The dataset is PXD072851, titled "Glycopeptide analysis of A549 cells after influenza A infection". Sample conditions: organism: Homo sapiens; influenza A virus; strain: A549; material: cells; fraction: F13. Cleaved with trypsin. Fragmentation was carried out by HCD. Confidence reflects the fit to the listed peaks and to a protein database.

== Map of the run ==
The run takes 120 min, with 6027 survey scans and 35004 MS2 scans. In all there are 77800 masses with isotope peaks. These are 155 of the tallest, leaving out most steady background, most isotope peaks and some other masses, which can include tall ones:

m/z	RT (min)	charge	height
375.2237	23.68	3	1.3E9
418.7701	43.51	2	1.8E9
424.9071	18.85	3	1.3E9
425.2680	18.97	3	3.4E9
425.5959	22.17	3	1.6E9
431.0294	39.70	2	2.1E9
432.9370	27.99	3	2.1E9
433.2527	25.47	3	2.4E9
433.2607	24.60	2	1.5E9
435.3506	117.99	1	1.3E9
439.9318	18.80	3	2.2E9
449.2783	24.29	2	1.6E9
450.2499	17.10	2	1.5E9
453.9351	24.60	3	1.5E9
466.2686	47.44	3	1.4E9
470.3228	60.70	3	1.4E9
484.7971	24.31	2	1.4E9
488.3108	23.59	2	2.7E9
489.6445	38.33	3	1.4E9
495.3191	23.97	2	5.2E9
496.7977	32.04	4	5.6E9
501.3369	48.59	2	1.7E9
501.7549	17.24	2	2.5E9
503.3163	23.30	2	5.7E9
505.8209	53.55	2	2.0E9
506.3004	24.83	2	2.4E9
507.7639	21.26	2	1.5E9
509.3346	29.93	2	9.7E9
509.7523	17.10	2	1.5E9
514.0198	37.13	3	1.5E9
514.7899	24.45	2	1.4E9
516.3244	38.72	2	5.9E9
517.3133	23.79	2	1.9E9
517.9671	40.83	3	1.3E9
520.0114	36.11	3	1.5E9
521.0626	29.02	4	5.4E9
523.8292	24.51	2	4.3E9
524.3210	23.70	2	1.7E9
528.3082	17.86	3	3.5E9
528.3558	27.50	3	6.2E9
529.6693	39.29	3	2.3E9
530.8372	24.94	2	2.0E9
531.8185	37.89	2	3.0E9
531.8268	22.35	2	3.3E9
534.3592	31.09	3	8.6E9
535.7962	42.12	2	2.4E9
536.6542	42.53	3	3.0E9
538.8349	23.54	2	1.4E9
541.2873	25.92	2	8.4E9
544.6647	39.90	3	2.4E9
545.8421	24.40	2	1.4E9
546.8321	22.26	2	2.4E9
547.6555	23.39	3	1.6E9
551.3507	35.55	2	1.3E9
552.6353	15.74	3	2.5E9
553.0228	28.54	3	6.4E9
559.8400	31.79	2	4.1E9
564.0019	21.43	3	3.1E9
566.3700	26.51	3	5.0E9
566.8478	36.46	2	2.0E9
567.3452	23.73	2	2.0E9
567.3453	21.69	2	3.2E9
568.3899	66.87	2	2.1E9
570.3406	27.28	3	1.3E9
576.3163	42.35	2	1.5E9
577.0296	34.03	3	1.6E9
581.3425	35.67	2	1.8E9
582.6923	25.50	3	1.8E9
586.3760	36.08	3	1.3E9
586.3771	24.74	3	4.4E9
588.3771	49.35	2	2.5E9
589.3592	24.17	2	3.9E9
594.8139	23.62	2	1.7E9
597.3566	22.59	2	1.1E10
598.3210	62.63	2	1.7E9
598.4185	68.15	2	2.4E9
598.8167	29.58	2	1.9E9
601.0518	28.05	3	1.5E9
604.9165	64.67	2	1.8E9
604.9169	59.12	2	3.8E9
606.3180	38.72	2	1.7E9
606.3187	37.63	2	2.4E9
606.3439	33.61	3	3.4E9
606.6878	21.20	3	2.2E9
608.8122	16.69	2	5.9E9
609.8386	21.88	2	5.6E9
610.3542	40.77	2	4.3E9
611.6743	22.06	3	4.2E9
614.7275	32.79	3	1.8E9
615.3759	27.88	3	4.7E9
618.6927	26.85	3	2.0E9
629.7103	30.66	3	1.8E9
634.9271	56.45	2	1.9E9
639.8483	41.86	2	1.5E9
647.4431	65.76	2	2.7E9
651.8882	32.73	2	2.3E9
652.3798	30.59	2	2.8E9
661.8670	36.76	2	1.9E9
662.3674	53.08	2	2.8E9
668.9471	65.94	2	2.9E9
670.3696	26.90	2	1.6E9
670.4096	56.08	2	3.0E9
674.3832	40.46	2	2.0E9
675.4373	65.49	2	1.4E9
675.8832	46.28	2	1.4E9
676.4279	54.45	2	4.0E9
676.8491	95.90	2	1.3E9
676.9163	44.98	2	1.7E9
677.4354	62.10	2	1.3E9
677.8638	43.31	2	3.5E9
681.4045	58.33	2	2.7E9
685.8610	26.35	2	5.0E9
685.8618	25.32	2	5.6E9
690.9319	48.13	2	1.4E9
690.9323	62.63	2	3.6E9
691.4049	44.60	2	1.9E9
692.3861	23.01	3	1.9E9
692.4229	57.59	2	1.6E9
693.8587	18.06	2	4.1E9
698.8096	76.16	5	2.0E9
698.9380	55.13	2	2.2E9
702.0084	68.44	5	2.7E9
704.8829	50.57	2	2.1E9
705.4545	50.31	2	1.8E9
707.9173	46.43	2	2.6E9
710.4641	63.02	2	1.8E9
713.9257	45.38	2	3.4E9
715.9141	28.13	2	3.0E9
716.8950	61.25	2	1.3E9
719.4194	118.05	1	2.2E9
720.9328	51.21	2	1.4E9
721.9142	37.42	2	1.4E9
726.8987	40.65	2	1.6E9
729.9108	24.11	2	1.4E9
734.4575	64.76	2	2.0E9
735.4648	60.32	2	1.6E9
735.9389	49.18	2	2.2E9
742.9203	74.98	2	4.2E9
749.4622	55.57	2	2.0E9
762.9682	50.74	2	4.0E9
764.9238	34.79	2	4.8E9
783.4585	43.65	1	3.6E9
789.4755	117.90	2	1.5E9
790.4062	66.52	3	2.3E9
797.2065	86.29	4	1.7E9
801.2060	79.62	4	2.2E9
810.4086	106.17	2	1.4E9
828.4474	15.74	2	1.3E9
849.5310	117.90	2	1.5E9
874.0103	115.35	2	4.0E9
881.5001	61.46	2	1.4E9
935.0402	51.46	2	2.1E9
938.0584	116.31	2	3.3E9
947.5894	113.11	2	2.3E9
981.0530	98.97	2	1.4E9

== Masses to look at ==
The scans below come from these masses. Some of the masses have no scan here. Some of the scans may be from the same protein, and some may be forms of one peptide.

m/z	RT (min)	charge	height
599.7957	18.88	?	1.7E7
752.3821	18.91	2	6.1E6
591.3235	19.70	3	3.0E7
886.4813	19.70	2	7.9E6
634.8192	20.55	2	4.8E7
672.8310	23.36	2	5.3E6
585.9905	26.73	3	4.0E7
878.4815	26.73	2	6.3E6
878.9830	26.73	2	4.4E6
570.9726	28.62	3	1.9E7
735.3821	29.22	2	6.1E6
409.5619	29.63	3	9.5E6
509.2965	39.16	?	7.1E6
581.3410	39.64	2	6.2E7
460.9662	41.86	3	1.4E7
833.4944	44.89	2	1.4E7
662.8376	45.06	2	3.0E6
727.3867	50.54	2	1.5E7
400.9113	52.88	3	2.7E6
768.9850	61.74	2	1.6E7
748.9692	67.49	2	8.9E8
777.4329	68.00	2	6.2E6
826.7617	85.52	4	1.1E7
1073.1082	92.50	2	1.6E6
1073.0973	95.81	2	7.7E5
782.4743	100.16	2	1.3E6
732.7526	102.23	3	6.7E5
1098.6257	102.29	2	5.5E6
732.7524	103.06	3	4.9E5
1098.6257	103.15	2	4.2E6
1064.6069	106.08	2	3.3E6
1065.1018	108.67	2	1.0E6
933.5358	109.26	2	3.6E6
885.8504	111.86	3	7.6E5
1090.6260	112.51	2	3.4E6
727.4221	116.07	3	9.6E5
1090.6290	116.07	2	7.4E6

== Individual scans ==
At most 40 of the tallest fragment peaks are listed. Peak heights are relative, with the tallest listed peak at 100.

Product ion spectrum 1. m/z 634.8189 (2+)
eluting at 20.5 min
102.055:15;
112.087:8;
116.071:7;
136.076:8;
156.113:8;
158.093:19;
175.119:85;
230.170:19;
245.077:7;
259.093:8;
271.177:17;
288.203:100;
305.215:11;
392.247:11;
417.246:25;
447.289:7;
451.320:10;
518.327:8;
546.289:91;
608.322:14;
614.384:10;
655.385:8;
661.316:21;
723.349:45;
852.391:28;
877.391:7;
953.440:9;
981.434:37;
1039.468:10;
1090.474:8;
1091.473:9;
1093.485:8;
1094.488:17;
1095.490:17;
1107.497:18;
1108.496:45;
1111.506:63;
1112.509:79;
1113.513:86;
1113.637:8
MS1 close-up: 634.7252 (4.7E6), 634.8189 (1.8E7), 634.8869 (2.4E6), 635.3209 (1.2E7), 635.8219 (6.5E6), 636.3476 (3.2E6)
Best match: [+304.2071]-SSEDEELR
Confidence in the match: very high
From: Serine/threonine-protein phosphatase 1 regulatory subunit 10 (PPP1R10, Q96QC0)
Peaks accounted for:
102.055: E immonium
112.087: R-NH3 immonium
158.093: y1-NH3
175.119: y1
245.077: int ED
259.093: int EE
271.177: y2-NH3
288.203: y2
305.215: intact tag
392.247: b1
417.246: y3
546.289: y4
608.322: b3
661.316: y5
723.349: b4
852.391: b5
877.391: y7
953.440: a6
981.434: b6

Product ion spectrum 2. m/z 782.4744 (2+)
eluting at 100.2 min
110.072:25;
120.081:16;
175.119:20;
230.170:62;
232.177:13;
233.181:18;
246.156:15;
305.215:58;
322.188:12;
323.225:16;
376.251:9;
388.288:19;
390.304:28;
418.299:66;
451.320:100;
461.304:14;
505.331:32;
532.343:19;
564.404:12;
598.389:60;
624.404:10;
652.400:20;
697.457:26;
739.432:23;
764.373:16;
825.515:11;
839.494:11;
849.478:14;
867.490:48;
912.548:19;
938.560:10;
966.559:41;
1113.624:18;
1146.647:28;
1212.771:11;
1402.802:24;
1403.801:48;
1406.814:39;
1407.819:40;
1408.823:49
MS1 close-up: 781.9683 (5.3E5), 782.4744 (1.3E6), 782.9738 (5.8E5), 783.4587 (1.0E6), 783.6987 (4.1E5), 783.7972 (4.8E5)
Best match: [+304.2071]-LSFSQVFK[+304.2071]
Confidence in the match: very high
From: Anaphase-promoting complex subunit 5 (ANAPC5, Q9UJX4)
Peaks accounted for:
120.081: F immonium
305.215: intact tag
390.304: a1
418.299: b1
451.320: y1
505.331: b2
598.389: y2
624.404: a3
652.400: b3
697.457: y3
739.432: b4
825.515: y4
839.494: a5
849.478: b5-H2O
867.490: b5
912.548: y5
938.560: a6
966.559: b6
1113.624: b7
1146.647: y7

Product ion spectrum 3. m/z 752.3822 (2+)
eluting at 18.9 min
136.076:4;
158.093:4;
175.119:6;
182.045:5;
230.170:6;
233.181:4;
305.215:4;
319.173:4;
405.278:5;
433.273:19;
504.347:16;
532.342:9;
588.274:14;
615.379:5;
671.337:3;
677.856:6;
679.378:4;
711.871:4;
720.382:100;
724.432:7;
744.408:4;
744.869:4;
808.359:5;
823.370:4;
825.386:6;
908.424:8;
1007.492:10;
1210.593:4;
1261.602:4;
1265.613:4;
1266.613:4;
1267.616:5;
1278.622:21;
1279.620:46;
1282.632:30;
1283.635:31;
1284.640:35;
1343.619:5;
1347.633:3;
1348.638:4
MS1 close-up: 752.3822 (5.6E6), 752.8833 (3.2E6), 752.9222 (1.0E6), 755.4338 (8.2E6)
Best match: [+304.2071]-QVM[+15.9949]YQQSSGR
Confidence in the match: very high
From: Mammalian ependymin-related protein 1 (EPDR1, Q9UM22)
Peaks accounted for:
136.076: Y immonium
158.093: y1-NH3
175.119: y1
305.215: intact tag
319.173: y3
405.278: a1
433.273: b1
504.347: a2
532.342: b2
615.379: b3-CH4SO
679.378: b3
720.382: p-CH4SO++
808.359: y7-NH3
825.386: y7
908.424: y8-CH4SO
1007.492: y9-CH4SO

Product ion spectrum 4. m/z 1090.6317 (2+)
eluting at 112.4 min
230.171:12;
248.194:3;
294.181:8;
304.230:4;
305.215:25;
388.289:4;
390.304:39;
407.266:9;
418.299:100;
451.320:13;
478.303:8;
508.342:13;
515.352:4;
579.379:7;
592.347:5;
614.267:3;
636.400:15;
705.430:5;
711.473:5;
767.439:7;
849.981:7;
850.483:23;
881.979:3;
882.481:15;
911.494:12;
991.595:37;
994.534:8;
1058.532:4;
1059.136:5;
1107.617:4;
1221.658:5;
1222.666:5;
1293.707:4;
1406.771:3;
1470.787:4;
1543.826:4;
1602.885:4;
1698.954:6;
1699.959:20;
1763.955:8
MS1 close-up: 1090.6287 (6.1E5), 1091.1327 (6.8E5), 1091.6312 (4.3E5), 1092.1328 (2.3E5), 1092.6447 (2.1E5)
Best match: [+304.2071]-LPPVLANLM[+15.9949]GSMGAGK[+304.2071]
Confidence in the match: very high
From: Serine/threonine-protein phosphatase 1 regulatory subunit 10 (PPP1R10, Q96QC0)
Peaks accounted for:
294.181: int PPV
305.215: intact tag
390.304: a1
407.266: int PPVL
418.299: b1
451.320: y1
478.303: int PPVLA
508.342: y2
515.352: b2
579.379: y3
592.347: int PPVLAN
636.400: y4
711.473: b4
767.439: y5
849.981: y15-CH4SO++
881.979: y15++
911.494: y7
994.534: y8-CH4SO
1058.532: y8
1107.617: y9-CH4SO
1221.658: y10-CH4SO
1222.666: y10-CH4SO isotope
1698.954: y15-CH4SO

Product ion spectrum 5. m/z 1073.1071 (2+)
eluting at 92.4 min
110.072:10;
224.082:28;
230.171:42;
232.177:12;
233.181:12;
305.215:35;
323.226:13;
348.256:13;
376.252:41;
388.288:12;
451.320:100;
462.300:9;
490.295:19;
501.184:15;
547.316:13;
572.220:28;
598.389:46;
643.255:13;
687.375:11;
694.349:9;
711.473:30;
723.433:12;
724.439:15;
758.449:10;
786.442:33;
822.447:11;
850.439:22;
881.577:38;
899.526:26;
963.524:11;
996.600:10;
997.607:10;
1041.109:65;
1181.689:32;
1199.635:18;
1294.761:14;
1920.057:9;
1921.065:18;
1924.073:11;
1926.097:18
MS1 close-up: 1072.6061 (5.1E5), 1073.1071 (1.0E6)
Best match: [+304.2071]-ANGM[+15.9949]GVIGQDGLLFK[+304.2071] picked at isotope +1
Confidence in the match: very high
From: Exosome complex component RRP40 (EXOSC3, Q9NQT5)
Peaks accounted for:
305.215: intact tag
348.256: a1
376.252: b1
451.320: y1
462.300: a2
490.295: b2
547.316: b3
598.389: y2
687.375: b5-CH4SO
694.349: b4
711.473: y3
786.442: b6-CH4SO
822.447: a6
850.439: b6
881.577: y5
899.526: b7-CH4SO
963.524: b7
996.600: y6
997.607: y6 isotope
1181.689: y8
1199.635: b10-CH4SO
1294.761: y9

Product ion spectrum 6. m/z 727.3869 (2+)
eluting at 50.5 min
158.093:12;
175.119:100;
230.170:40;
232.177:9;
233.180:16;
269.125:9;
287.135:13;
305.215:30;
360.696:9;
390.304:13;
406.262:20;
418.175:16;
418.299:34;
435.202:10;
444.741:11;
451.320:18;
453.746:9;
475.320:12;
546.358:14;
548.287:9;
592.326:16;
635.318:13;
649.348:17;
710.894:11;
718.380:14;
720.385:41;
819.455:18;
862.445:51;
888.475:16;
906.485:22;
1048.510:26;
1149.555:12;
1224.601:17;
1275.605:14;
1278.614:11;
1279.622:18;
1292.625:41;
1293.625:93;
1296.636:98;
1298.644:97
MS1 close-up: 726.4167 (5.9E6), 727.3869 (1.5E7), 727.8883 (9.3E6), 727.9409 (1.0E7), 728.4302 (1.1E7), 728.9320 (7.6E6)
Best match: [+304.2071]-TGEGAVSLMER
Confidence in the match: very high
From: Anaphase-promoting complex subunit 5 (ANAPC5, Q9UJX4)
Peaks accounted for:
158.093: y1-NH3
175.119: y1
287.135: y2-NH3
305.215: intact tag
406.262: b1
418.175: y3-NH3
435.202: y3
548.287: y4
592.326: b3
635.318: y5
649.348: b4
718.380: p-H2O++
720.385: b5
819.455: b6
862.445: y8
888.475: b7-H2O
906.485: b7
1048.510: y10

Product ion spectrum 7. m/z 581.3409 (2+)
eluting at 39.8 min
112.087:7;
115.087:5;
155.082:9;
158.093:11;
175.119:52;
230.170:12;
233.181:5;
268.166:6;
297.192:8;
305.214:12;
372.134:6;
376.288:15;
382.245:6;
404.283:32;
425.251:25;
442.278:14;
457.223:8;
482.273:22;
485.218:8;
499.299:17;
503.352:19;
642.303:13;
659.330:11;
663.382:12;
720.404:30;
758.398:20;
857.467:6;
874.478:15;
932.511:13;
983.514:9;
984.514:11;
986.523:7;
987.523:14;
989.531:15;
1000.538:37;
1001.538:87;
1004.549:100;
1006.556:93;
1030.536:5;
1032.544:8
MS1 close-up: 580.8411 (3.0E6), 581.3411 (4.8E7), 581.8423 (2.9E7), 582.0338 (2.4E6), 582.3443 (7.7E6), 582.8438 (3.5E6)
Best match: [+304.2071]-VVC[+57.0215]GPGLR
Confidence in the match: very high
From: Exosome complex component RRP40 (EXOSC3, Q9NQT5)
Peaks accounted for:
112.087: R-NH3 immonium
158.093: y1-NH3
175.119: y1
268.166: int PGL
305.214: intact tag
372.134: int C[+57.0215]GPG
376.288: a1
404.283: b1
425.251: y4-NH3
442.278: y4
482.273: y5-NH3
499.299: y5
503.352: b2
642.303: y6-NH3
659.330: y6
663.382: b3
720.404: b4
758.398: y7
874.478: b6

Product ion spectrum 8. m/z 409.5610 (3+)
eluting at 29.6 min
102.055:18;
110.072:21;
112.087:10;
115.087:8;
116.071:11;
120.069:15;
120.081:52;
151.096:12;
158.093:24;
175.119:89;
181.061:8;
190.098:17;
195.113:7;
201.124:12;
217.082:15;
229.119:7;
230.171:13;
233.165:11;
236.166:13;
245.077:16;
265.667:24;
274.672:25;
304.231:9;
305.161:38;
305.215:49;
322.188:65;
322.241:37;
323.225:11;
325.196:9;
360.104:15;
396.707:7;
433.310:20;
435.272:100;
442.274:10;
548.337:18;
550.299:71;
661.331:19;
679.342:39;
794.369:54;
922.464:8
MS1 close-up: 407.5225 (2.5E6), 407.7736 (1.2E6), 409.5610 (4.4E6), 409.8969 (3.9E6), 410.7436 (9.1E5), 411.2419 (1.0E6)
Best match: [+304.2071]-KDEDLFR
Confidence in the match: moderate
Next best: K[+304.2071]DEDLFR, very low
The site of the modification is ambiguous.
From: Barrier-to-autointegration factor (BANF1, O75531)
Peaks accounted for (best match):
102.055: E immonium
112.087: R-NH3 immonium
120.081: F immonium
158.093: y1-NH3
175.119: y1
201.124: int DL-CO
217.082: int DE-CO
229.119: int DL
245.077: int DE
265.667: b2-H2O++
274.672: b2++
305.161: y2-NH3
305.215: intact tag
322.188: y2
360.104: int DED
396.707: b4++
433.310: b1
435.272: y3
548.337: b2
550.299: y4
661.331: y5-H2O
679.342: y5
794.369: y6

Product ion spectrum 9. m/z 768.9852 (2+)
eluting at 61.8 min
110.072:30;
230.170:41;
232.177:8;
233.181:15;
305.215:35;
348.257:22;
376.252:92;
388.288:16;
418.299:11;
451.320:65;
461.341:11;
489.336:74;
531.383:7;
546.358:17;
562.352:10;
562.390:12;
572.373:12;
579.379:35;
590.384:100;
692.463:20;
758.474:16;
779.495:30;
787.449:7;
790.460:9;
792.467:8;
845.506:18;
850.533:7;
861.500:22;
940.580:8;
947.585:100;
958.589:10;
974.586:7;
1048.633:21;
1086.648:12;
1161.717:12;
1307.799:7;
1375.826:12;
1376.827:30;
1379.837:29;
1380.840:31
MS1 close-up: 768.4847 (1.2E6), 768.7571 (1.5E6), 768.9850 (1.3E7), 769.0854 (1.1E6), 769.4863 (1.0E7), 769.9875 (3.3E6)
Best match: [+304.2071]-ALTPASLQK[+304.2071]
Confidence in the match: very high
From: Anaphase-promoting complex subunit 5 (ANAPC5, Q9UJX4)
Peaks accounted for:
305.215: intact tag
348.257: a1
376.252: b1
451.320: y1
461.341: a2
489.336: b2
562.352: y2-NH3
562.390: a3
572.373: b3-H2O
579.379: y2
590.384: b3
692.463: y3
758.474: b5
779.495: y4
845.506: b6
850.533: y5
940.580: b7-H2O
947.585: y6
958.589: b7
1048.633: y7
1086.648: b8
1161.717: y8

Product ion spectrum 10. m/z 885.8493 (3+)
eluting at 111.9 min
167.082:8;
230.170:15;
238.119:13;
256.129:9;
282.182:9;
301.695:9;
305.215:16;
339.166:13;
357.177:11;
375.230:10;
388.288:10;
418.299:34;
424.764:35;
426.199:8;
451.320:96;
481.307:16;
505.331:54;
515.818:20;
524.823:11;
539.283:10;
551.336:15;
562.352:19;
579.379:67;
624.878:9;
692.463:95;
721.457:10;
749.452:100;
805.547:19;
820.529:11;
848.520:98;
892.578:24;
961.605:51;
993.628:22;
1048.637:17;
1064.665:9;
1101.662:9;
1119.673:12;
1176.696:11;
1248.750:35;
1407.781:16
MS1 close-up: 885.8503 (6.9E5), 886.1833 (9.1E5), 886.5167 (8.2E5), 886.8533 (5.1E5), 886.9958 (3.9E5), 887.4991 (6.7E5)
Best match: [+304.2071]-LSPFVLSAGSGSPSATSILQK[+304.2071]
Confidence in the match: very high
From: Synergin gamma (SYNRG, Q9UMZ2)
Peaks accounted for:
238.119: int PSA-H2O
256.129: int PSA
305.215: intact tag
357.177: int PSAT
418.299: b1
451.320: y1
505.331: b2
562.352: y2-NH3
579.379: y2
624.878: y9++
692.463: y3
721.457: a4
749.452: b4
805.547: y4
820.529: a5
848.520: b5
892.578: y5
961.605: b6
993.628: y6
1048.637: b7
1064.665: y7
1101.662: b8-H2O
1119.673: b8
1176.696: b9
1248.750: y9
1407.781: b12

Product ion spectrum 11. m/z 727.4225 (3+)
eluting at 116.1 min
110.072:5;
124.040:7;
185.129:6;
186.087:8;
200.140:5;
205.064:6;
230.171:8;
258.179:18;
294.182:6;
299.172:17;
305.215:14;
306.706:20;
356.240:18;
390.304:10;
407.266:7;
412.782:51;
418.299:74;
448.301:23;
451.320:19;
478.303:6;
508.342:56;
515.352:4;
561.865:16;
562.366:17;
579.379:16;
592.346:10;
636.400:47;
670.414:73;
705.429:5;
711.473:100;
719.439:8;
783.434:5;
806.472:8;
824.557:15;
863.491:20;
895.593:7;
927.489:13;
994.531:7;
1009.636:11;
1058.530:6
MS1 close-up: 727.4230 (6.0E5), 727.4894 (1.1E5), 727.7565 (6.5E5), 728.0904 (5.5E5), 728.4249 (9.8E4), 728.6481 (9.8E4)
The same neutral mass as scan 4, in a different charge state, but 4 min later. A modification may sit on another residue here, which would move the fragments between the two sites. Shared peaks include that scan's b1, b2, b4, y1, y2, y3, y4 and y8.
Best match: [+304.2071]-LPPVLANLMGSM[+15.9949]GAGK[+304.2071]
Confidence in the match: very high
From: Serine/threonine-protein phosphatase 1 regulatory subunit 10 (PPP1R10, Q96QC0)
Peaks accounted for:
185.129: int LA
186.087: int AN
205.064: int M[+15.9949]G
294.182: int PPV
299.172: int LAN
305.215: intact tag
390.304: a1
407.266: int PPVL
418.299: b1
451.320: y1
478.303: int PPVLA
508.342: y2
515.352: b2
579.379: y3
592.346: int PPVLAN
636.400: y4
711.473: b4
719.439: y5-CH4SO
783.434: y5
806.472: y6-CH4SO
824.557: b5
863.491: y7-CH4SO
895.593: b6
927.489: y7
994.531: y8-CH4SO
1009.636: b7
1058.530: y8

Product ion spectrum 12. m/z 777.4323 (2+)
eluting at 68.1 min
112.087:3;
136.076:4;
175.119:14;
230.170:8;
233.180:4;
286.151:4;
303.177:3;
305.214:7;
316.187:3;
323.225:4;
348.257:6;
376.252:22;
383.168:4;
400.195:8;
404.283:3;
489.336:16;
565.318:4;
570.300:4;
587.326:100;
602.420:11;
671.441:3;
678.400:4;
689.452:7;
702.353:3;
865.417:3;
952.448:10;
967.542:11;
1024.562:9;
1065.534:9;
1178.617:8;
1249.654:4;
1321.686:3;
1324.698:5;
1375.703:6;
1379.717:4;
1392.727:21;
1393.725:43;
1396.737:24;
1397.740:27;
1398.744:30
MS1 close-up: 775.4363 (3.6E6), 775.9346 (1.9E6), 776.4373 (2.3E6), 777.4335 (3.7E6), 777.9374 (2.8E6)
Best match: [+304.2071]-ALLSYDGLNQR
Confidence in the match: very high
From: Mammalian ependymin-related protein 1 (EPDR1, Q9UM22)
Peaks accounted for:
112.087: R-NH3 immonium
136.076: Y immonium
175.119: y1
286.151: y2-NH3
303.177: y2
305.214: intact tag
348.257: a1
376.252: b1
400.195: y3-NH3
489.336: b2
570.300: y5-NH3
587.326: y5
602.420: b3
671.441: b4-H2O
689.452: b4
702.353: y6
865.417: y7
952.448: y8
967.542: b6
1024.562: b7
1065.534: y9
1178.617: y10

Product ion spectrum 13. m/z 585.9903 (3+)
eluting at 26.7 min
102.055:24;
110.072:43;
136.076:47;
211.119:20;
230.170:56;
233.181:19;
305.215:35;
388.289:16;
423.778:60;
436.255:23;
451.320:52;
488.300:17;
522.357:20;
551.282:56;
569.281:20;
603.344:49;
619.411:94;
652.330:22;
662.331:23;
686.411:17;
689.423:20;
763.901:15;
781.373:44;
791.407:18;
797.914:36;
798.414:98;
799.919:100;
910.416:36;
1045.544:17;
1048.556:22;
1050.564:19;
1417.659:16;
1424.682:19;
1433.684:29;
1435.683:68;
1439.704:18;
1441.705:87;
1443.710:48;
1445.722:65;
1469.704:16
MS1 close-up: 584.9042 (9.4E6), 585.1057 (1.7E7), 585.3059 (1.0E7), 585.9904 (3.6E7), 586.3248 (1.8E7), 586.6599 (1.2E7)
Best match: [+304.2071]-MDTEEARPAK[+304.2071]
Confidence in the match: very high
From: RNA-binding protein PNO1 (PNO1, Q9NRX1)
Peaks accounted for:
102.055: E immonium
305.215: intact tag
423.778: y5++
436.255: b1
451.320: y1
488.300: y6++
522.357: y2
551.282: b2
569.281: b7++
603.344: y8++
619.411: y3
652.330: b3
781.373: b4
910.416: b5

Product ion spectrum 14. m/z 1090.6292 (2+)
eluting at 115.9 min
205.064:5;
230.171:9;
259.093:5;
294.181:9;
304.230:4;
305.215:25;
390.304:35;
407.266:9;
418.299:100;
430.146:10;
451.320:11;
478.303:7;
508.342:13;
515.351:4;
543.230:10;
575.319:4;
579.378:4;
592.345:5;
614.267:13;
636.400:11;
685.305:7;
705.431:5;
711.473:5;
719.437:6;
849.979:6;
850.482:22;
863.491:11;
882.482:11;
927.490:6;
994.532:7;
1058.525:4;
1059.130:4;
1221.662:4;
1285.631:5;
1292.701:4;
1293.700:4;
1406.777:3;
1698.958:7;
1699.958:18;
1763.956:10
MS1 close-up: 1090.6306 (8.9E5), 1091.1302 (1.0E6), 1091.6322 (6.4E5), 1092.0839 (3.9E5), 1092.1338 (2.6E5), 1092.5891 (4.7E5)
Same neutral mass as scan 11, in a different charge state and at about the same time. Recurring here: that scan's b2, b4, y1, y2, y3, y4, y7 and y8.
Best match: [+304.2071]-LPPVLANLMGSM[+15.9949]GAGK[+304.2071]
Confidence in the match: high
From: Serine/threonine-protein phosphatase 1 regulatory subunit 10 (PPP1R10, Q96QC0)
Peaks accounted for:
205.064: int M[+15.9949]G
294.181: int PPV
305.215: intact tag
390.304: a1
407.266: int PPVL
418.299: b1
451.320: y1
478.303: int PPVLA
508.342: y2
515.351: b2
579.378: y3
592.345: int PPVLAN
636.400: y4
711.473: b4
719.437: y5-CH4SO
863.491: y7-CH4SO
927.490: y7
994.532: y8-CH4SO
1058.525: y8
1221.662: y10-CH4SO
1292.701: y11-CH4SO
1293.700: y11-CH4SO isotope
1698.958: y15-CH4SO

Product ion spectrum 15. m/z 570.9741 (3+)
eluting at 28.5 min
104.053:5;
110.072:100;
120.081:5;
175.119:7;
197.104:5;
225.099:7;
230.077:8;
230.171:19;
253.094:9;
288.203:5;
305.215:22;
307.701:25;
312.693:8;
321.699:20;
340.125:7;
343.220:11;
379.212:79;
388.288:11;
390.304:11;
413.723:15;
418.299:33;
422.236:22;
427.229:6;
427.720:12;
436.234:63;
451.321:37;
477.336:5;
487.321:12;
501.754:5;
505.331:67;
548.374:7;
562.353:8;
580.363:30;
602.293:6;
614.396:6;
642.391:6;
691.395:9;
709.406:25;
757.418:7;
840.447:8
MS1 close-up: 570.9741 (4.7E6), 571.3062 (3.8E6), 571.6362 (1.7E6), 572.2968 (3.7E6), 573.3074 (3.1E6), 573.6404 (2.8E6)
Best match: [+304.2071]-LSHDNMEEK[+304.2071]
Confidence in the match: very high
From: Serine/threonine-protein phosphatase 1 regulatory subunit 10 (PPP1R10, Q96QC0)
Peaks accounted for:
104.053: M immonium
110.072: H immonium
197.104: int SH-CO
225.099: int SH
230.077: int DN
253.094: int HD
305.215: intact tag
312.693: b3-H2O++
321.699: b3++
340.125: int SHD
379.212: b4++
390.304: a1
418.299: b1
427.229: b5-H2O++
427.720: b5-NH3++
436.234: b5++
451.321: y1
477.336: a2
487.321: b2-H2O
501.754: b6++
505.331: b2
562.353: y2-H2O
580.363: y2
614.396: a3
642.391: b3
691.395: y3-H2O
709.406: y3
757.418: b4
840.447: y4

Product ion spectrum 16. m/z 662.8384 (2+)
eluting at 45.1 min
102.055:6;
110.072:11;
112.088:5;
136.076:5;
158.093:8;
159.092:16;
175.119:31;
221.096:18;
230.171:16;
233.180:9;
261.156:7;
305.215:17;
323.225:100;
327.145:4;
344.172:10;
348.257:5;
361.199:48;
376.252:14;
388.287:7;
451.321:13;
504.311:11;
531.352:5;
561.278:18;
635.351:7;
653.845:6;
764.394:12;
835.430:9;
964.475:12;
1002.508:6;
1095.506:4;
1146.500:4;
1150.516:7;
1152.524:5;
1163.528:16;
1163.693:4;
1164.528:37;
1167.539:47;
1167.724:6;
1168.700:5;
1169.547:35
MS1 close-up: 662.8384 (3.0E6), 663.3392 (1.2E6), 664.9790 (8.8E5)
Best match: [+304.2071]-AQMEAEWR
Confidence in the match: very high
From: UPF0488 protein C8orf33 (C8orf33, Q9H7E9)
Peaks accounted for:
102.055: E immonium
112.088: R-NH3 immonium
158.093: y1-NH3
159.092: W immonium
175.119: y1
305.215: intact tag
344.172: y2-NH3
348.257: a1
361.199: y2
376.252: b1
504.311: b2
561.278: y4
635.351: b3
764.394: b4
835.430: b5
964.475: b6

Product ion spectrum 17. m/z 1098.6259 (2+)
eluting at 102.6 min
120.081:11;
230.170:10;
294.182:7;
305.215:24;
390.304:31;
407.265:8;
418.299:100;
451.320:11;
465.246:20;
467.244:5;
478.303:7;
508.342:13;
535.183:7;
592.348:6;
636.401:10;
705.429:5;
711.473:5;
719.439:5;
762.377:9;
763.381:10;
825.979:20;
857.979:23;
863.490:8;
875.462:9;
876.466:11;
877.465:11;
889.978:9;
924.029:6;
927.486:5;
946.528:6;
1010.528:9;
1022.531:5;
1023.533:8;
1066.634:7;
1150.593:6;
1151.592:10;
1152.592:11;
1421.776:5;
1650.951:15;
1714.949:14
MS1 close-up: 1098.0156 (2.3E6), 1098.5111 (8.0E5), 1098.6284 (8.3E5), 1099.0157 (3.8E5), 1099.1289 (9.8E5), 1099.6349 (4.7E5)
Compared with scan 4, the neutral mass is about 15.99 Da heavier. Shared peaks include scan 4's b1, b4, y1, y2 and y4. Moved by the same mass, divided by the ion's charge: scan 4's y7 to 927.486, y15++ to 889.978.
Best match: [+304.2071]-LPPVLANLM[+15.9949]GSM[+15.9949]GAGK[+304.2071]
Confidence in the match: high
From: Serine/threonine-protein phosphatase 1 regulatory subunit 10 (PPP1R10, Q96QC0)
Peaks accounted for:
294.182: int PPV
305.215: intact tag
390.304: a1
407.265: int PPVL
418.299: b1
451.320: y1
478.303: int PPVLA
508.342: y2
592.348: int PPVLAN
636.401: y4
711.473: b4
719.439: y5-CH4SO
857.979: y15-CH4SO++
863.490: y7-CH4SO
889.978: y15++
927.486: y7
1010.528: y8-CH4SO
1421.776: y12-CH4SO
1714.949: y15-CH4SO

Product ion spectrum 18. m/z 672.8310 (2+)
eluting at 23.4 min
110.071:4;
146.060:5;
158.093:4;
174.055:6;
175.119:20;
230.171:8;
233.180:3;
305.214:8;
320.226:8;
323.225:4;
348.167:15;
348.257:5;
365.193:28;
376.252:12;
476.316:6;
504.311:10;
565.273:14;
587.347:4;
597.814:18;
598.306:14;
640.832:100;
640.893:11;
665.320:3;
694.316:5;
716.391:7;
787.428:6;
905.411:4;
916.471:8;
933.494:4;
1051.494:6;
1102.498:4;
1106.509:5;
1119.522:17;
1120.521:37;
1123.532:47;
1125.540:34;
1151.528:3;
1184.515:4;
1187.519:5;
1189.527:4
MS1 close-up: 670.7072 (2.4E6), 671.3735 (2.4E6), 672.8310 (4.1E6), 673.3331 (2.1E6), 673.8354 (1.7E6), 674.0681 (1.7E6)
Relative to scan 16, this peptide measures about 19.99 Da heavier. Shared peaks include scan 16's b1, b2 and y1.
Best match: [+304.2071]-AQM[+15.9949]EAEW[+3.9949]R
Confidence in the match: high
From: UPF0488 protein C8orf33 (C8orf33, Q9H7E9)
Peaks accounted for:
158.093: y1-NH3
175.119: y1
305.214: intact tag
348.167: y2-NH3
348.257: a1
365.193: y2
376.252: b1
476.316: a2
504.311: b2
565.273: y4
587.347: b3-CH4SO
640.832: p-CH4SO++
694.316: y5
716.391: b4-CH4SO
787.428: b5-CH4SO
905.411: y7-CH4SO
916.471: b6-CH4SO

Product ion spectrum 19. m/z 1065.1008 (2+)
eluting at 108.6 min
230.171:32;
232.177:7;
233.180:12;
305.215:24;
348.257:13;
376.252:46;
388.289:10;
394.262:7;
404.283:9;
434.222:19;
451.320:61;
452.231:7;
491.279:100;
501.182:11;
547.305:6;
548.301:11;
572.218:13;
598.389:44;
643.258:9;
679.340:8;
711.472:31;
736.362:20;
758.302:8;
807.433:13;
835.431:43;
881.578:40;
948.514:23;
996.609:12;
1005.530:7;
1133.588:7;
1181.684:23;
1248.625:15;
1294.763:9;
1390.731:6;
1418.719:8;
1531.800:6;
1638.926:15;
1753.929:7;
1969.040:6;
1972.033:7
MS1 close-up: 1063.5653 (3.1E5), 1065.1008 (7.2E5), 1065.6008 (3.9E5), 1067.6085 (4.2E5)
Best match: [+304.2071]-AN[+0.9840]GMGVIGQDGLLFK[+304.2071]
Confidence in the match: very high
From: Exosome complex component RRP40 (EXOSC3, Q9NQT5)
Peaks accounted for:
305.215: intact tag
348.257: a1
376.252: b1
451.320: y1
491.279: b2
548.301: b3
598.389: y2
679.340: b4
711.472: y3
736.362: b5
807.433: a6
835.431: b6
881.578: y5
948.514: b7
996.609: y6
1005.530: b8
1133.588: b9
1181.684: y8
1248.625: b10
1294.763: y9
1390.731: a12
1418.719: b12
1531.800: b13
1638.926: y13

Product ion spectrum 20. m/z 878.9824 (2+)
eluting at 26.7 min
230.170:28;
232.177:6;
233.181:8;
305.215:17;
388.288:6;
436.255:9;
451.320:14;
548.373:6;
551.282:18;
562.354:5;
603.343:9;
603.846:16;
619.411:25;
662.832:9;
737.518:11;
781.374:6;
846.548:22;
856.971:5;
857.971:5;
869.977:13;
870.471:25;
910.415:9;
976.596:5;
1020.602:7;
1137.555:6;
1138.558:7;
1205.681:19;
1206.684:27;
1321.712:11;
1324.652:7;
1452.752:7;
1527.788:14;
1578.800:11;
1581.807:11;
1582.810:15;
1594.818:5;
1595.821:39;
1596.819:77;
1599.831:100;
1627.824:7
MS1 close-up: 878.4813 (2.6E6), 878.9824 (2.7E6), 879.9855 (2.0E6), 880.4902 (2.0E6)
Best match: [+304.2071]-MDTEEARPAK[+304.2071] picked at isotope +1
Confidence in the match: very high
From: RNA-binding protein PNO1 (PNO1, Q9NRX1)
Peaks accounted for:
305.215: intact tag
436.255: b1
451.320: y1
551.282: b2
603.343: y8++
603.846: y8++ isotope
619.411: y3
781.374: b4
846.548: y5
869.977: p-NH3++
870.471: p-NH3++ isotope
910.415: b5
1137.555: b7
1138.558: b7 isotope
1205.681: y8
1206.684: y8 isotope

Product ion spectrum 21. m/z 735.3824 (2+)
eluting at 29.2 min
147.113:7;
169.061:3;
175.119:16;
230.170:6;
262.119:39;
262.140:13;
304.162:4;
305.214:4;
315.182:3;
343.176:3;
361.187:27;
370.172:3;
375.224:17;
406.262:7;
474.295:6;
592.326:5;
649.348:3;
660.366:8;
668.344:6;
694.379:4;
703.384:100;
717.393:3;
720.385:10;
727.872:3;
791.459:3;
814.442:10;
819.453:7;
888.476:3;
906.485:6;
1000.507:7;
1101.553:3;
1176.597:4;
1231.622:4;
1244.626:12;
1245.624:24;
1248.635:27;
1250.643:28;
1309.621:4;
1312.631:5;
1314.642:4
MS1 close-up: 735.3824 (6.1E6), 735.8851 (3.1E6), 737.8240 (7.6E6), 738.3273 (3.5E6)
Relative to scan 6, the neutral mass is about 15.99 Da heavier. Recurring here: scan 6's b1, b3, b4, b5, b6, b7 and y1.
Best match: [+304.2071]-TGEGAVSLM[+15.9949]ER
Confidence in the match: high
From: Anaphase-promoting complex subunit 5 (ANAPC5, Q9UJX4)
Peaks accounted for:
175.119: y1
304.162: y2
305.214: intact tag
406.262: b1
592.326: b3
649.348: b4
703.384: p-CH4SO++
720.385: b5
791.459: a6
814.442: y8-CH4SO
819.453: b6
888.476: b7-H2O
906.485: b7
1000.507: y10-CH4SO

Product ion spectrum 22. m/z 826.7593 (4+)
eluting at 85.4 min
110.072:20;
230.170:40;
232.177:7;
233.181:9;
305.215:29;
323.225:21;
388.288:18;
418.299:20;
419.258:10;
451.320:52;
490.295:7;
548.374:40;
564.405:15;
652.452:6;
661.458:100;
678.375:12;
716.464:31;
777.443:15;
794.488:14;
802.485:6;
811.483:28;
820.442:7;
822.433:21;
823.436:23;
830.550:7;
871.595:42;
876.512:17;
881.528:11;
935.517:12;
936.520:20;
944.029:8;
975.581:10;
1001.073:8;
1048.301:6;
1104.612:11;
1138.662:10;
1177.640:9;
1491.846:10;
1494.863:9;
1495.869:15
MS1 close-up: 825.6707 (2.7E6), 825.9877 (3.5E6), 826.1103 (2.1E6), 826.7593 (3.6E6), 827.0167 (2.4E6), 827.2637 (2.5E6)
Best match: [+304.2071]-NASTVVVSDK[+304.2071]YNLK[+304.2071]PIPLK[+304.2071] picked at isotope +1
Confidence in the match: moderate
Next best: [+304.2071]-NASTVVVSDK[+304.2071]YN[+0.9840]LK[+304.2071]PIPLK[+304.2071], very low
Deamidation and a 13C precursor both add about 1 Da.
From: Serine/threonine-protein phosphatase 1 regulatory subunit 10 (PPP1R10, Q96QC0)
Peaks accounted for (best match):
305.215: intact tag
419.258: b1
451.320: y1
490.295: b2
564.405: y2
652.452: y6++
661.458: y3
678.375: b4
777.443: b5
811.483: b14+++
871.595: y5
876.512: b6
881.528: b16+++
935.517: b12-NH3++
944.029: b12++
975.581: b7
1177.640: b9

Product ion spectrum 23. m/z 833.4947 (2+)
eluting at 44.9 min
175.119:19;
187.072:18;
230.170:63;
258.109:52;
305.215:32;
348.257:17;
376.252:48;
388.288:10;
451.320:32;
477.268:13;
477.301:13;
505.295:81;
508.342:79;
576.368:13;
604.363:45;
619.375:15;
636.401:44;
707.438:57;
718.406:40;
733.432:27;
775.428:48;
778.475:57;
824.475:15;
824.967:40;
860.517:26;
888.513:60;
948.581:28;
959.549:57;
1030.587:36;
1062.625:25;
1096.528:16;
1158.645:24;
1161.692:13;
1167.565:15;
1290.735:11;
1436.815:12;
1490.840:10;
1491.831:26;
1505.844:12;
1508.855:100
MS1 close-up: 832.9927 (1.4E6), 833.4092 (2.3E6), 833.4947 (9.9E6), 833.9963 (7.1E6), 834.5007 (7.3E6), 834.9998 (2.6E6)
Best match: [+304.2071]-AEVNGLAAQGK[+304.2071]
Confidence in the match: very high
From: Fructose-bisphosphate aldolase C (ALDOC, P09972)
Peaks accounted for:
305.215: intact tag
348.257: a1
376.252: b1
451.320: y1
477.301: a2
505.295: b2
508.342: y2
576.368: a3
604.363: b3
619.375: y3-NH3
636.401: y3
707.438: y4
718.406: b4
775.428: b5
778.475: y5
860.517: a6
888.513: b6
948.581: y7
959.549: b7
1030.587: b8
1062.625: y8
1158.645: b9
1161.692: y9
1290.735: y10

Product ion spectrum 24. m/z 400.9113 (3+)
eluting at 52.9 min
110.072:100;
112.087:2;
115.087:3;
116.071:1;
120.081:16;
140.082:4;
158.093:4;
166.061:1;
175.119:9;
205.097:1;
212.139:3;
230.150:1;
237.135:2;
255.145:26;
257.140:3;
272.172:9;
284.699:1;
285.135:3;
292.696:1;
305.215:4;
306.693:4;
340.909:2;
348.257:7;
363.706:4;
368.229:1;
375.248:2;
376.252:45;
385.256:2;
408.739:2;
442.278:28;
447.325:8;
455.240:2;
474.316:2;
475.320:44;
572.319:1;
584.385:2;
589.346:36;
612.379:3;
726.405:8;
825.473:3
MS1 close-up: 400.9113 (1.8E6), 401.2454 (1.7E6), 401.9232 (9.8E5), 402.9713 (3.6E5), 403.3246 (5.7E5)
Best match: [+304.2071]-AVHFGLPR
Confidence in the match: very high
From: a variant or close relative of Anaphase-promoting complex subunit 5 (ANAPC5, Q9UJX4)
Peaks accounted for:
110.072: H immonium
112.087: R-NH3 immonium
120.081: F immonium
158.093: y1-NH3
175.119: y1
205.097: int FG
237.135: int VH
255.145: y2-NH3
257.140: int HF-CO
272.172: y2
285.135: int HF
305.215: intact tag
306.693: b3++
348.257: a1
363.706: y6++
368.229: y3-NH3
376.252: b1
385.256: y3
408.739: b5++
442.278: y4
447.325: a2
455.240: int HFGL
475.320: b2
572.319: y5-NH3
584.385: a3
589.346: y5
612.379: b3
726.405: y6
825.473: y7

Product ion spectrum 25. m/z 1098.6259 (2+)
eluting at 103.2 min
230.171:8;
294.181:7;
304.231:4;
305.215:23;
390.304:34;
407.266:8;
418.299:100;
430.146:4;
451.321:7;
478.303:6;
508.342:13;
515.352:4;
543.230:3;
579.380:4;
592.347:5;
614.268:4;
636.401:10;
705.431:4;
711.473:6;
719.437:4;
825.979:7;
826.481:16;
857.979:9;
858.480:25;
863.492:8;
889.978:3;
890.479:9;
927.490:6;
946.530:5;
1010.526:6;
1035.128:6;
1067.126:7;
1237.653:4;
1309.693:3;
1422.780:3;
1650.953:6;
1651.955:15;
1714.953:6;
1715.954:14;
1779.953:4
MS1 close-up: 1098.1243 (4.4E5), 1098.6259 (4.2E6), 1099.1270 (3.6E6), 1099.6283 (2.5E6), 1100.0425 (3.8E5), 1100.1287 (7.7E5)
Same precursor as scan 17. The peaks in common include scan 17's b1, b4, y1, y2, y4, y7 and y15++.
Best match: [+304.2071]-LPPVLANLM[+15.9949]GSM[+15.9949]GAGK[+304.2071]
Confidence in the match: very high
From: Serine/threonine-protein phosphatase 1 regulatory subunit 10 (PPP1R10, Q96QC0)
Peaks accounted for:
294.181: int PPV
305.215: intact tag
390.304: a1
407.266: int PPVL
418.299: b1
451.321: y1
478.303: int PPVLA
508.342: y2
515.352: b2
579.380: y3
592.347: int PPVLAN
636.401: y4
711.473: b4
719.437: y5-CH4SO
857.979: y15-CH4SO++
863.492: y7-CH4SO
889.978: y15++
927.490: y7
1010.526: y8-CH4SO
1237.653: y10-CH4SO
1714.953: y15-CH4SO

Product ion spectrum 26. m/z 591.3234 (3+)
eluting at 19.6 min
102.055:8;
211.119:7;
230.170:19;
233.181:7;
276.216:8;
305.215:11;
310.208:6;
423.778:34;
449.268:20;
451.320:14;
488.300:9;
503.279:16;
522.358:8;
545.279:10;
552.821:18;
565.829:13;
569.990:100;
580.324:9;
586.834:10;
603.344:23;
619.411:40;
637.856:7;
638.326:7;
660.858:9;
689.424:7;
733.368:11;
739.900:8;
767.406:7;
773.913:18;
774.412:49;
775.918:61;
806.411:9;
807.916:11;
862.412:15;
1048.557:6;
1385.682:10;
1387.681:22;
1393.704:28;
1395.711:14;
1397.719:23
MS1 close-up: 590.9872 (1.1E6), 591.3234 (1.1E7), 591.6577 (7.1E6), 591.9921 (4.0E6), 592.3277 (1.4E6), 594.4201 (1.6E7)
Compared with scan 13, the neutral mass is about 16.00 Da heavier. Recurring here: scan 13's y1, y2, y3, y5++, y6++ and y8++.
Best match: [+304.2071]-M[+15.9949]DTEEARPAK[+304.2071]
Confidence in the match: very high
From: RNA-binding protein PNO1 (PNO1, Q9NRX1)
Peaks accounted for:
102.055: E immonium
305.215: intact tag
310.208: y3++
423.778: y5++
451.320: y1
488.300: y6++
503.279: b2-CH4SO
522.358: y2
552.821: y7++
569.990: p-CH4SO+++
603.344: y8++
619.411: y3
660.858: y9++
733.368: b4-CH4SO
862.412: b5-CH4SO

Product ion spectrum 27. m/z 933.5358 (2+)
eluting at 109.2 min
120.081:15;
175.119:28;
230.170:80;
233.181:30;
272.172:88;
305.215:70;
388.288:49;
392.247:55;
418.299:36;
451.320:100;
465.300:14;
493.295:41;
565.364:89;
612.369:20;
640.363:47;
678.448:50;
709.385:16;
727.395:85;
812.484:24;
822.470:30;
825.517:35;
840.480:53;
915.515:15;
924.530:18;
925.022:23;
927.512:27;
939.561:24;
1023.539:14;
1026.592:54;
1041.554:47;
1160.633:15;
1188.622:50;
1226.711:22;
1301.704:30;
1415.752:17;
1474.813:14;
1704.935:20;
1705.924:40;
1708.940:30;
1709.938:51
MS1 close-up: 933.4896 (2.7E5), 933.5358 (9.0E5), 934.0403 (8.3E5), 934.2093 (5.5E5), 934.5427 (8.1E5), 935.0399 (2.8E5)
Best match: [+304.2071]-STFSISNFLNK[+304.2071]
Confidence in the match: very high
From: Zinc finger and BTB domain-containing protein 5 (ZBTB5, O15062)
Peaks accounted for:
120.081: F immonium
305.215: intact tag
392.247: b1
451.320: y1
465.300: a2
493.295: b2
565.364: y2
612.369: a3
640.363: b3
678.448: y3
709.385: b4-H2O
727.395: b4
812.484: a5
822.470: b5-H2O
825.517: y4
840.480: b5
924.530: p-H2O++
925.022: p-NH3++
927.512: b6
939.561: y5
1023.539: b7-H2O
1026.592: y6
1041.554: b7
1160.633: a8
1188.622: b8
1226.711: y8
1301.704: b9
1415.752: b10
1474.813: y10

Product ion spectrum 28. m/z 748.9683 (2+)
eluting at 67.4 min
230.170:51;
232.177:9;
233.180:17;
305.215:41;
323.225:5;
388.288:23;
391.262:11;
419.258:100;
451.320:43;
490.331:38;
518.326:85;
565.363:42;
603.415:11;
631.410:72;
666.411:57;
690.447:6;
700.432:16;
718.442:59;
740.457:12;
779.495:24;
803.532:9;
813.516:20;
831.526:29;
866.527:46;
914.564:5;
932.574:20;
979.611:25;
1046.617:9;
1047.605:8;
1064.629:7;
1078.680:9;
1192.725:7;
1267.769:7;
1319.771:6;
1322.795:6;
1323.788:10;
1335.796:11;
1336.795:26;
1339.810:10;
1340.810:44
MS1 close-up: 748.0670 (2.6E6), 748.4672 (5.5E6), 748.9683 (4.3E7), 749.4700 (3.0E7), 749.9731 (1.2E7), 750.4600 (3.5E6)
Best match: [+304.2071]-NVLSLTNK[+304.2071]
Confidence in the match: very high
From: Integrin beta-1 (ITGB1, P05556)
Peaks accounted for:
305.215: intact tag
391.262: a1
419.258: b1
451.320: y1
490.331: a2
518.326: b2
565.363: y2
603.415: a3
631.410: b3
666.411: y3
690.447: a4
700.432: b4-H2O
718.442: b4
740.457: p-NH3++
779.495: y4
803.532: a5
813.516: b5-H2O
831.526: b5
866.527: y5
914.564: b6-H2O
932.574: b6
979.611: y6
1046.617: b7
1078.680: y7

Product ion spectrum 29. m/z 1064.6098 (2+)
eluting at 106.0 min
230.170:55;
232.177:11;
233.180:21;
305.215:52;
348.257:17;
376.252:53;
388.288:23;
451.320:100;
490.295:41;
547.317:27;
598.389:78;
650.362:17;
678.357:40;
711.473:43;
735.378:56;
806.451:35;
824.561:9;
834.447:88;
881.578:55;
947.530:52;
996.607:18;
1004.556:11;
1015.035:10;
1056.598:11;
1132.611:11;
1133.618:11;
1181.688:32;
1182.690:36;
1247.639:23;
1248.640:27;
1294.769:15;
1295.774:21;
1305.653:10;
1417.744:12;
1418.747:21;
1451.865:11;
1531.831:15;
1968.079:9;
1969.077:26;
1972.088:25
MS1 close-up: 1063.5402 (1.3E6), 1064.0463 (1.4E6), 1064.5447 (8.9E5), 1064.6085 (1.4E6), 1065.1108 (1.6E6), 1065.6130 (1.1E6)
Relative to scan 19, this peptide measures about 0.98 Da lighter. Recurring here: scan 19's b1, y1, y2, y3, y5, y6, y8 and y9. Moved by the same mass: that scan's b2 to 490.295, b3 to 547.317, b4 to 678.357, b5 to 735.378, b6 to 834.447.
Best match: [+304.2071]-ANGMGVIGQDGLLFK[+304.2071]
Confidence in the match: very high
From: Exosome complex component RRP40 (EXOSC3, Q9NQT5)
Peaks accounted for:
305.215: intact tag
348.257: a1
376.252: b1
451.320: y1
490.295: b2
547.317: b3
598.389: y2
650.362: a4
678.357: b4
711.473: y3
735.378: b5
806.451: a6
824.561: y4
834.447: b6
881.578: y5
947.530: b7
996.607: y6
1004.556: b8
1132.611: b9
1133.618: b9 isotope
1181.688: y8
1182.690: y8 isotope
1247.639: b10
1248.640: b10 isotope
1294.769: y9
1295.774: y9 isotope
1417.744: b12

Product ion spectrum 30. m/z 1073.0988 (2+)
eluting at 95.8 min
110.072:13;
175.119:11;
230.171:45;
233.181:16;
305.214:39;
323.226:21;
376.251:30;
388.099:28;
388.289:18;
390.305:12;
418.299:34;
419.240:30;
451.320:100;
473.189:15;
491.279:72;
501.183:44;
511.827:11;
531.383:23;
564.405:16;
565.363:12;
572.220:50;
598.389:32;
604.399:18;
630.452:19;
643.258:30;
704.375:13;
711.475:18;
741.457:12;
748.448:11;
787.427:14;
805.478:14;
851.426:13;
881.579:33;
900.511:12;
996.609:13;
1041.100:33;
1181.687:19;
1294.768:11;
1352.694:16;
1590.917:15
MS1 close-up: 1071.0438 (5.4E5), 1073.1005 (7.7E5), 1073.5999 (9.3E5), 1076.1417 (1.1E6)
Relative to scan 19, the neutral mass is about 16.00 Da heavier. Shared peaks include scan 19's b2, y1, y2, y3, y5, y6, y8 and y9. Moved by the same mass: scan 19's b6 to 851.426.
Best match: [+304.2071]-AN[+0.9840]GM[+15.9949]GVIGQDGLLFK[+304.2071]
Confidence in the match: very high
From: Exosome complex component RRP40 (EXOSC3, Q9NQT5)
Peaks accounted for:
305.214: intact tag
376.251: b1
451.320: y1
491.279: b2
598.389: y2
711.475: y3
787.427: b6-CH4SO
851.426: b6
881.579: y5
900.511: b7-CH4SO
996.609: y6
1041.100: p-CH4SO++
1181.687: y8
1294.768: y9
1590.917: y13-CH4SO

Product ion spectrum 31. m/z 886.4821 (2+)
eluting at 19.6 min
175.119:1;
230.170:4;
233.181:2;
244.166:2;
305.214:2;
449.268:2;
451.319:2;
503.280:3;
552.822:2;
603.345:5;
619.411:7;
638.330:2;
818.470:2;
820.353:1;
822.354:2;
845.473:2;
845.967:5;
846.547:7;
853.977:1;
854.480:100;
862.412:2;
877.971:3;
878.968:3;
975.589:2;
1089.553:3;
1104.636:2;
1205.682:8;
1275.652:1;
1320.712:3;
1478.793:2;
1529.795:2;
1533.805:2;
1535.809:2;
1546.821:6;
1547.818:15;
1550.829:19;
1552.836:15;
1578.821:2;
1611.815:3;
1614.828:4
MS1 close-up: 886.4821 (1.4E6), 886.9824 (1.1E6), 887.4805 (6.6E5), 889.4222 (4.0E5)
The same neutral mass as scan 26, at another charge and at about the same time. Recurring here: that scan's y1, y3, y7++ and y8++.
Best match: [+304.2071]-M[+15.9949]DTEEARPAK[+304.2071]
Confidence in the match: very high
From: RNA-binding protein PNO1 (PNO1, Q9NRX1)
Peaks accounted for:
305.214: intact tag
451.319: y1
503.280: b2-CH4SO
552.822: y7++
603.345: y8++
619.411: y3
846.547: y5
854.480: p-CH4SO++
862.412: b5-CH4SO
877.971: p-NH3++
975.589: y6
1089.553: b7-CH4SO
1104.636: y7
1205.682: y8
1320.712: y9

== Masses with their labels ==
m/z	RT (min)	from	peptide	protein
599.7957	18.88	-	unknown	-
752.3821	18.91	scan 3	[+304.2071]-QVM[+15.9949]YQQSSGR	EPDR1
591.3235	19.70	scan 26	[+304.2071]-M[+15.9949]DTEEARPAK[+304.2071]	PNO1
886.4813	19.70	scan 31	[+304.2071]-M[+15.9949]DTEEARPAK[+304.2071]	PNO1
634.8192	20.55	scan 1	[+304.2071]-SSEDEELR	PPP1R10
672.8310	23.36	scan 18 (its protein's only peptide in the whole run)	[+304.2071]-AQM[+15.9949]EAEW[+3.9949]R	C8orf33 (rests on one peptide)
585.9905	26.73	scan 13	[+304.2071]-MDTEEARPAK[+304.2071]	PNO1
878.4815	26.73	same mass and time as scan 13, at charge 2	[+304.2071]-MDTEEARPAK[+304.2071]	PNO1
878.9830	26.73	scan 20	[+304.2071]-MDTEEARPAK[+304.2071] picked at isotope +1	PNO1
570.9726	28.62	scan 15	[+304.2071]-LSHDNMEEK[+304.2071]	PPP1R10
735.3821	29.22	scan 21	[+304.2071]-TGEGAVSLM[+15.9949]ER	ANAPC5
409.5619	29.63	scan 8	[+304.2071]-KDEDLFR (site uncertain)	BANF1
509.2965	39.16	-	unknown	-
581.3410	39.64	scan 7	[+304.2071]-VVC[+57.0215]GPGLR	EXOSC3
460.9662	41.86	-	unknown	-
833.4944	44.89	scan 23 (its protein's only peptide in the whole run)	[+304.2071]-AEVNGLAAQGK[+304.2071]	ALDOC (rests on one peptide)
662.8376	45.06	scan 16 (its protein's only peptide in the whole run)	[+304.2071]-AQMEAEWR	C8orf33 (rests on one peptide)
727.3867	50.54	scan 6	[+304.2071]-TGEGAVSLMER	ANAPC5
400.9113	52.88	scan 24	[+304.2071]-AVHFGLPR	a variant or close relative of ANAPC5
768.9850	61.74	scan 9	[+304.2071]-ALTPASLQK[+304.2071]	ANAPC5
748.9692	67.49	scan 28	[+304.2071]-NVLSLTNK[+304.2071]	ITGB1
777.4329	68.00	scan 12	[+304.2071]-ALLSYDGLNQR	EPDR1
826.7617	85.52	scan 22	[+304.2071]-NASTVVVSDK[+304.2071]YNLK[+304.2071]PIPLK[+304.2071] picked at isotope +1 (uncertain)	PPP1R10
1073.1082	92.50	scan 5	[+304.2071]-ANGM[+15.9949]GVIGQDGLLFK[+304.2071] picked at isotope +1	EXOSC3
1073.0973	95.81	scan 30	[+304.2071]-AN[+0.9840]GM[+15.9949]GVIGQDGLLFK[+304.2071]	EXOSC3
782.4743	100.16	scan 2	[+304.2071]-LSFSQVFK[+304.2071]	ANAPC5
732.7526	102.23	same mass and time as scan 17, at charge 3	[+304.2071]-LPPVLANLM[+15.9949]GSM[+15.9949]GAGK[+304.2071]	PPP1R10
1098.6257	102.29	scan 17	[+304.2071]-LPPVLANLM[+15.9949]GSM[+15.9949]GAGK[+304.2071]	PPP1R10
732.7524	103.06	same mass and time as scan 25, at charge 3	[+304.2071]-LPPVLANLM[+15.9949]GSM[+15.9949]GAGK[+304.2071]	PPP1R10
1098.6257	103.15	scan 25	[+304.2071]-LPPVLANLM[+15.9949]GSM[+15.9949]GAGK[+304.2071]	PPP1R10
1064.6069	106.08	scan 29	[+304.2071]-ANGMGVIGQDGLLFK[+304.2071]	EXOSC3
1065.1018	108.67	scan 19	[+304.2071]-AN[+0.9840]GMGVIGQDGLLFK[+304.2071]	EXOSC3
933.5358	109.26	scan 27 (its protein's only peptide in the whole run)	[+304.2071]-STFSISNFLNK[+304.2071]	ZBTB5 (rests on one peptide)
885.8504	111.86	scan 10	[+304.2071]-LSPFVLSAGSGSPSATSILQK[+304.2071]	SYNRG
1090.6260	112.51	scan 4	[+304.2071]-LPPVLANLM[+15.9949]GSMGAGK[+304.2071]	PPP1R10
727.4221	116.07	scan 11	[+304.2071]-LPPVLANLMGSM[+15.9949]GAGK[+304.2071]	PPP1R10
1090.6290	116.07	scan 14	[+304.2071]-LPPVLANLMGSM[+15.9949]GAGK[+304.2071]	PPP1R10

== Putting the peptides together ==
- Scans 1, 4, 11, 14, 15, 17, 22 and 25: 4 peptides of Serine/threonine-protein phosphatase 1 regulatory subunit 10 (PPP1R10, Q96QC0). These scans cover residues 123-130, 226-244, 450-458 and 554-569 of its 940 residues.
- Scans 2, 6, 9, 21 and 24: 4 peptides of Anaphase-promoting complex subunit 5 (ANAPC5, Q9UJX4) or of its close relatives.
- Scans 3 and 12: 2 peptides of Mammalian ependymin-related protein 1 (EPDR1, Q9UM22). These scans cover residues 52-61 and 65-75 of its 224 residues.
- Scans 5, 7, 19, 29 and 30: 2 peptides of Exosome complex component RRP40 (EXOSC3, Q9NQT5). These scans cover residues 65-72 and 187-201 of its 275 residues.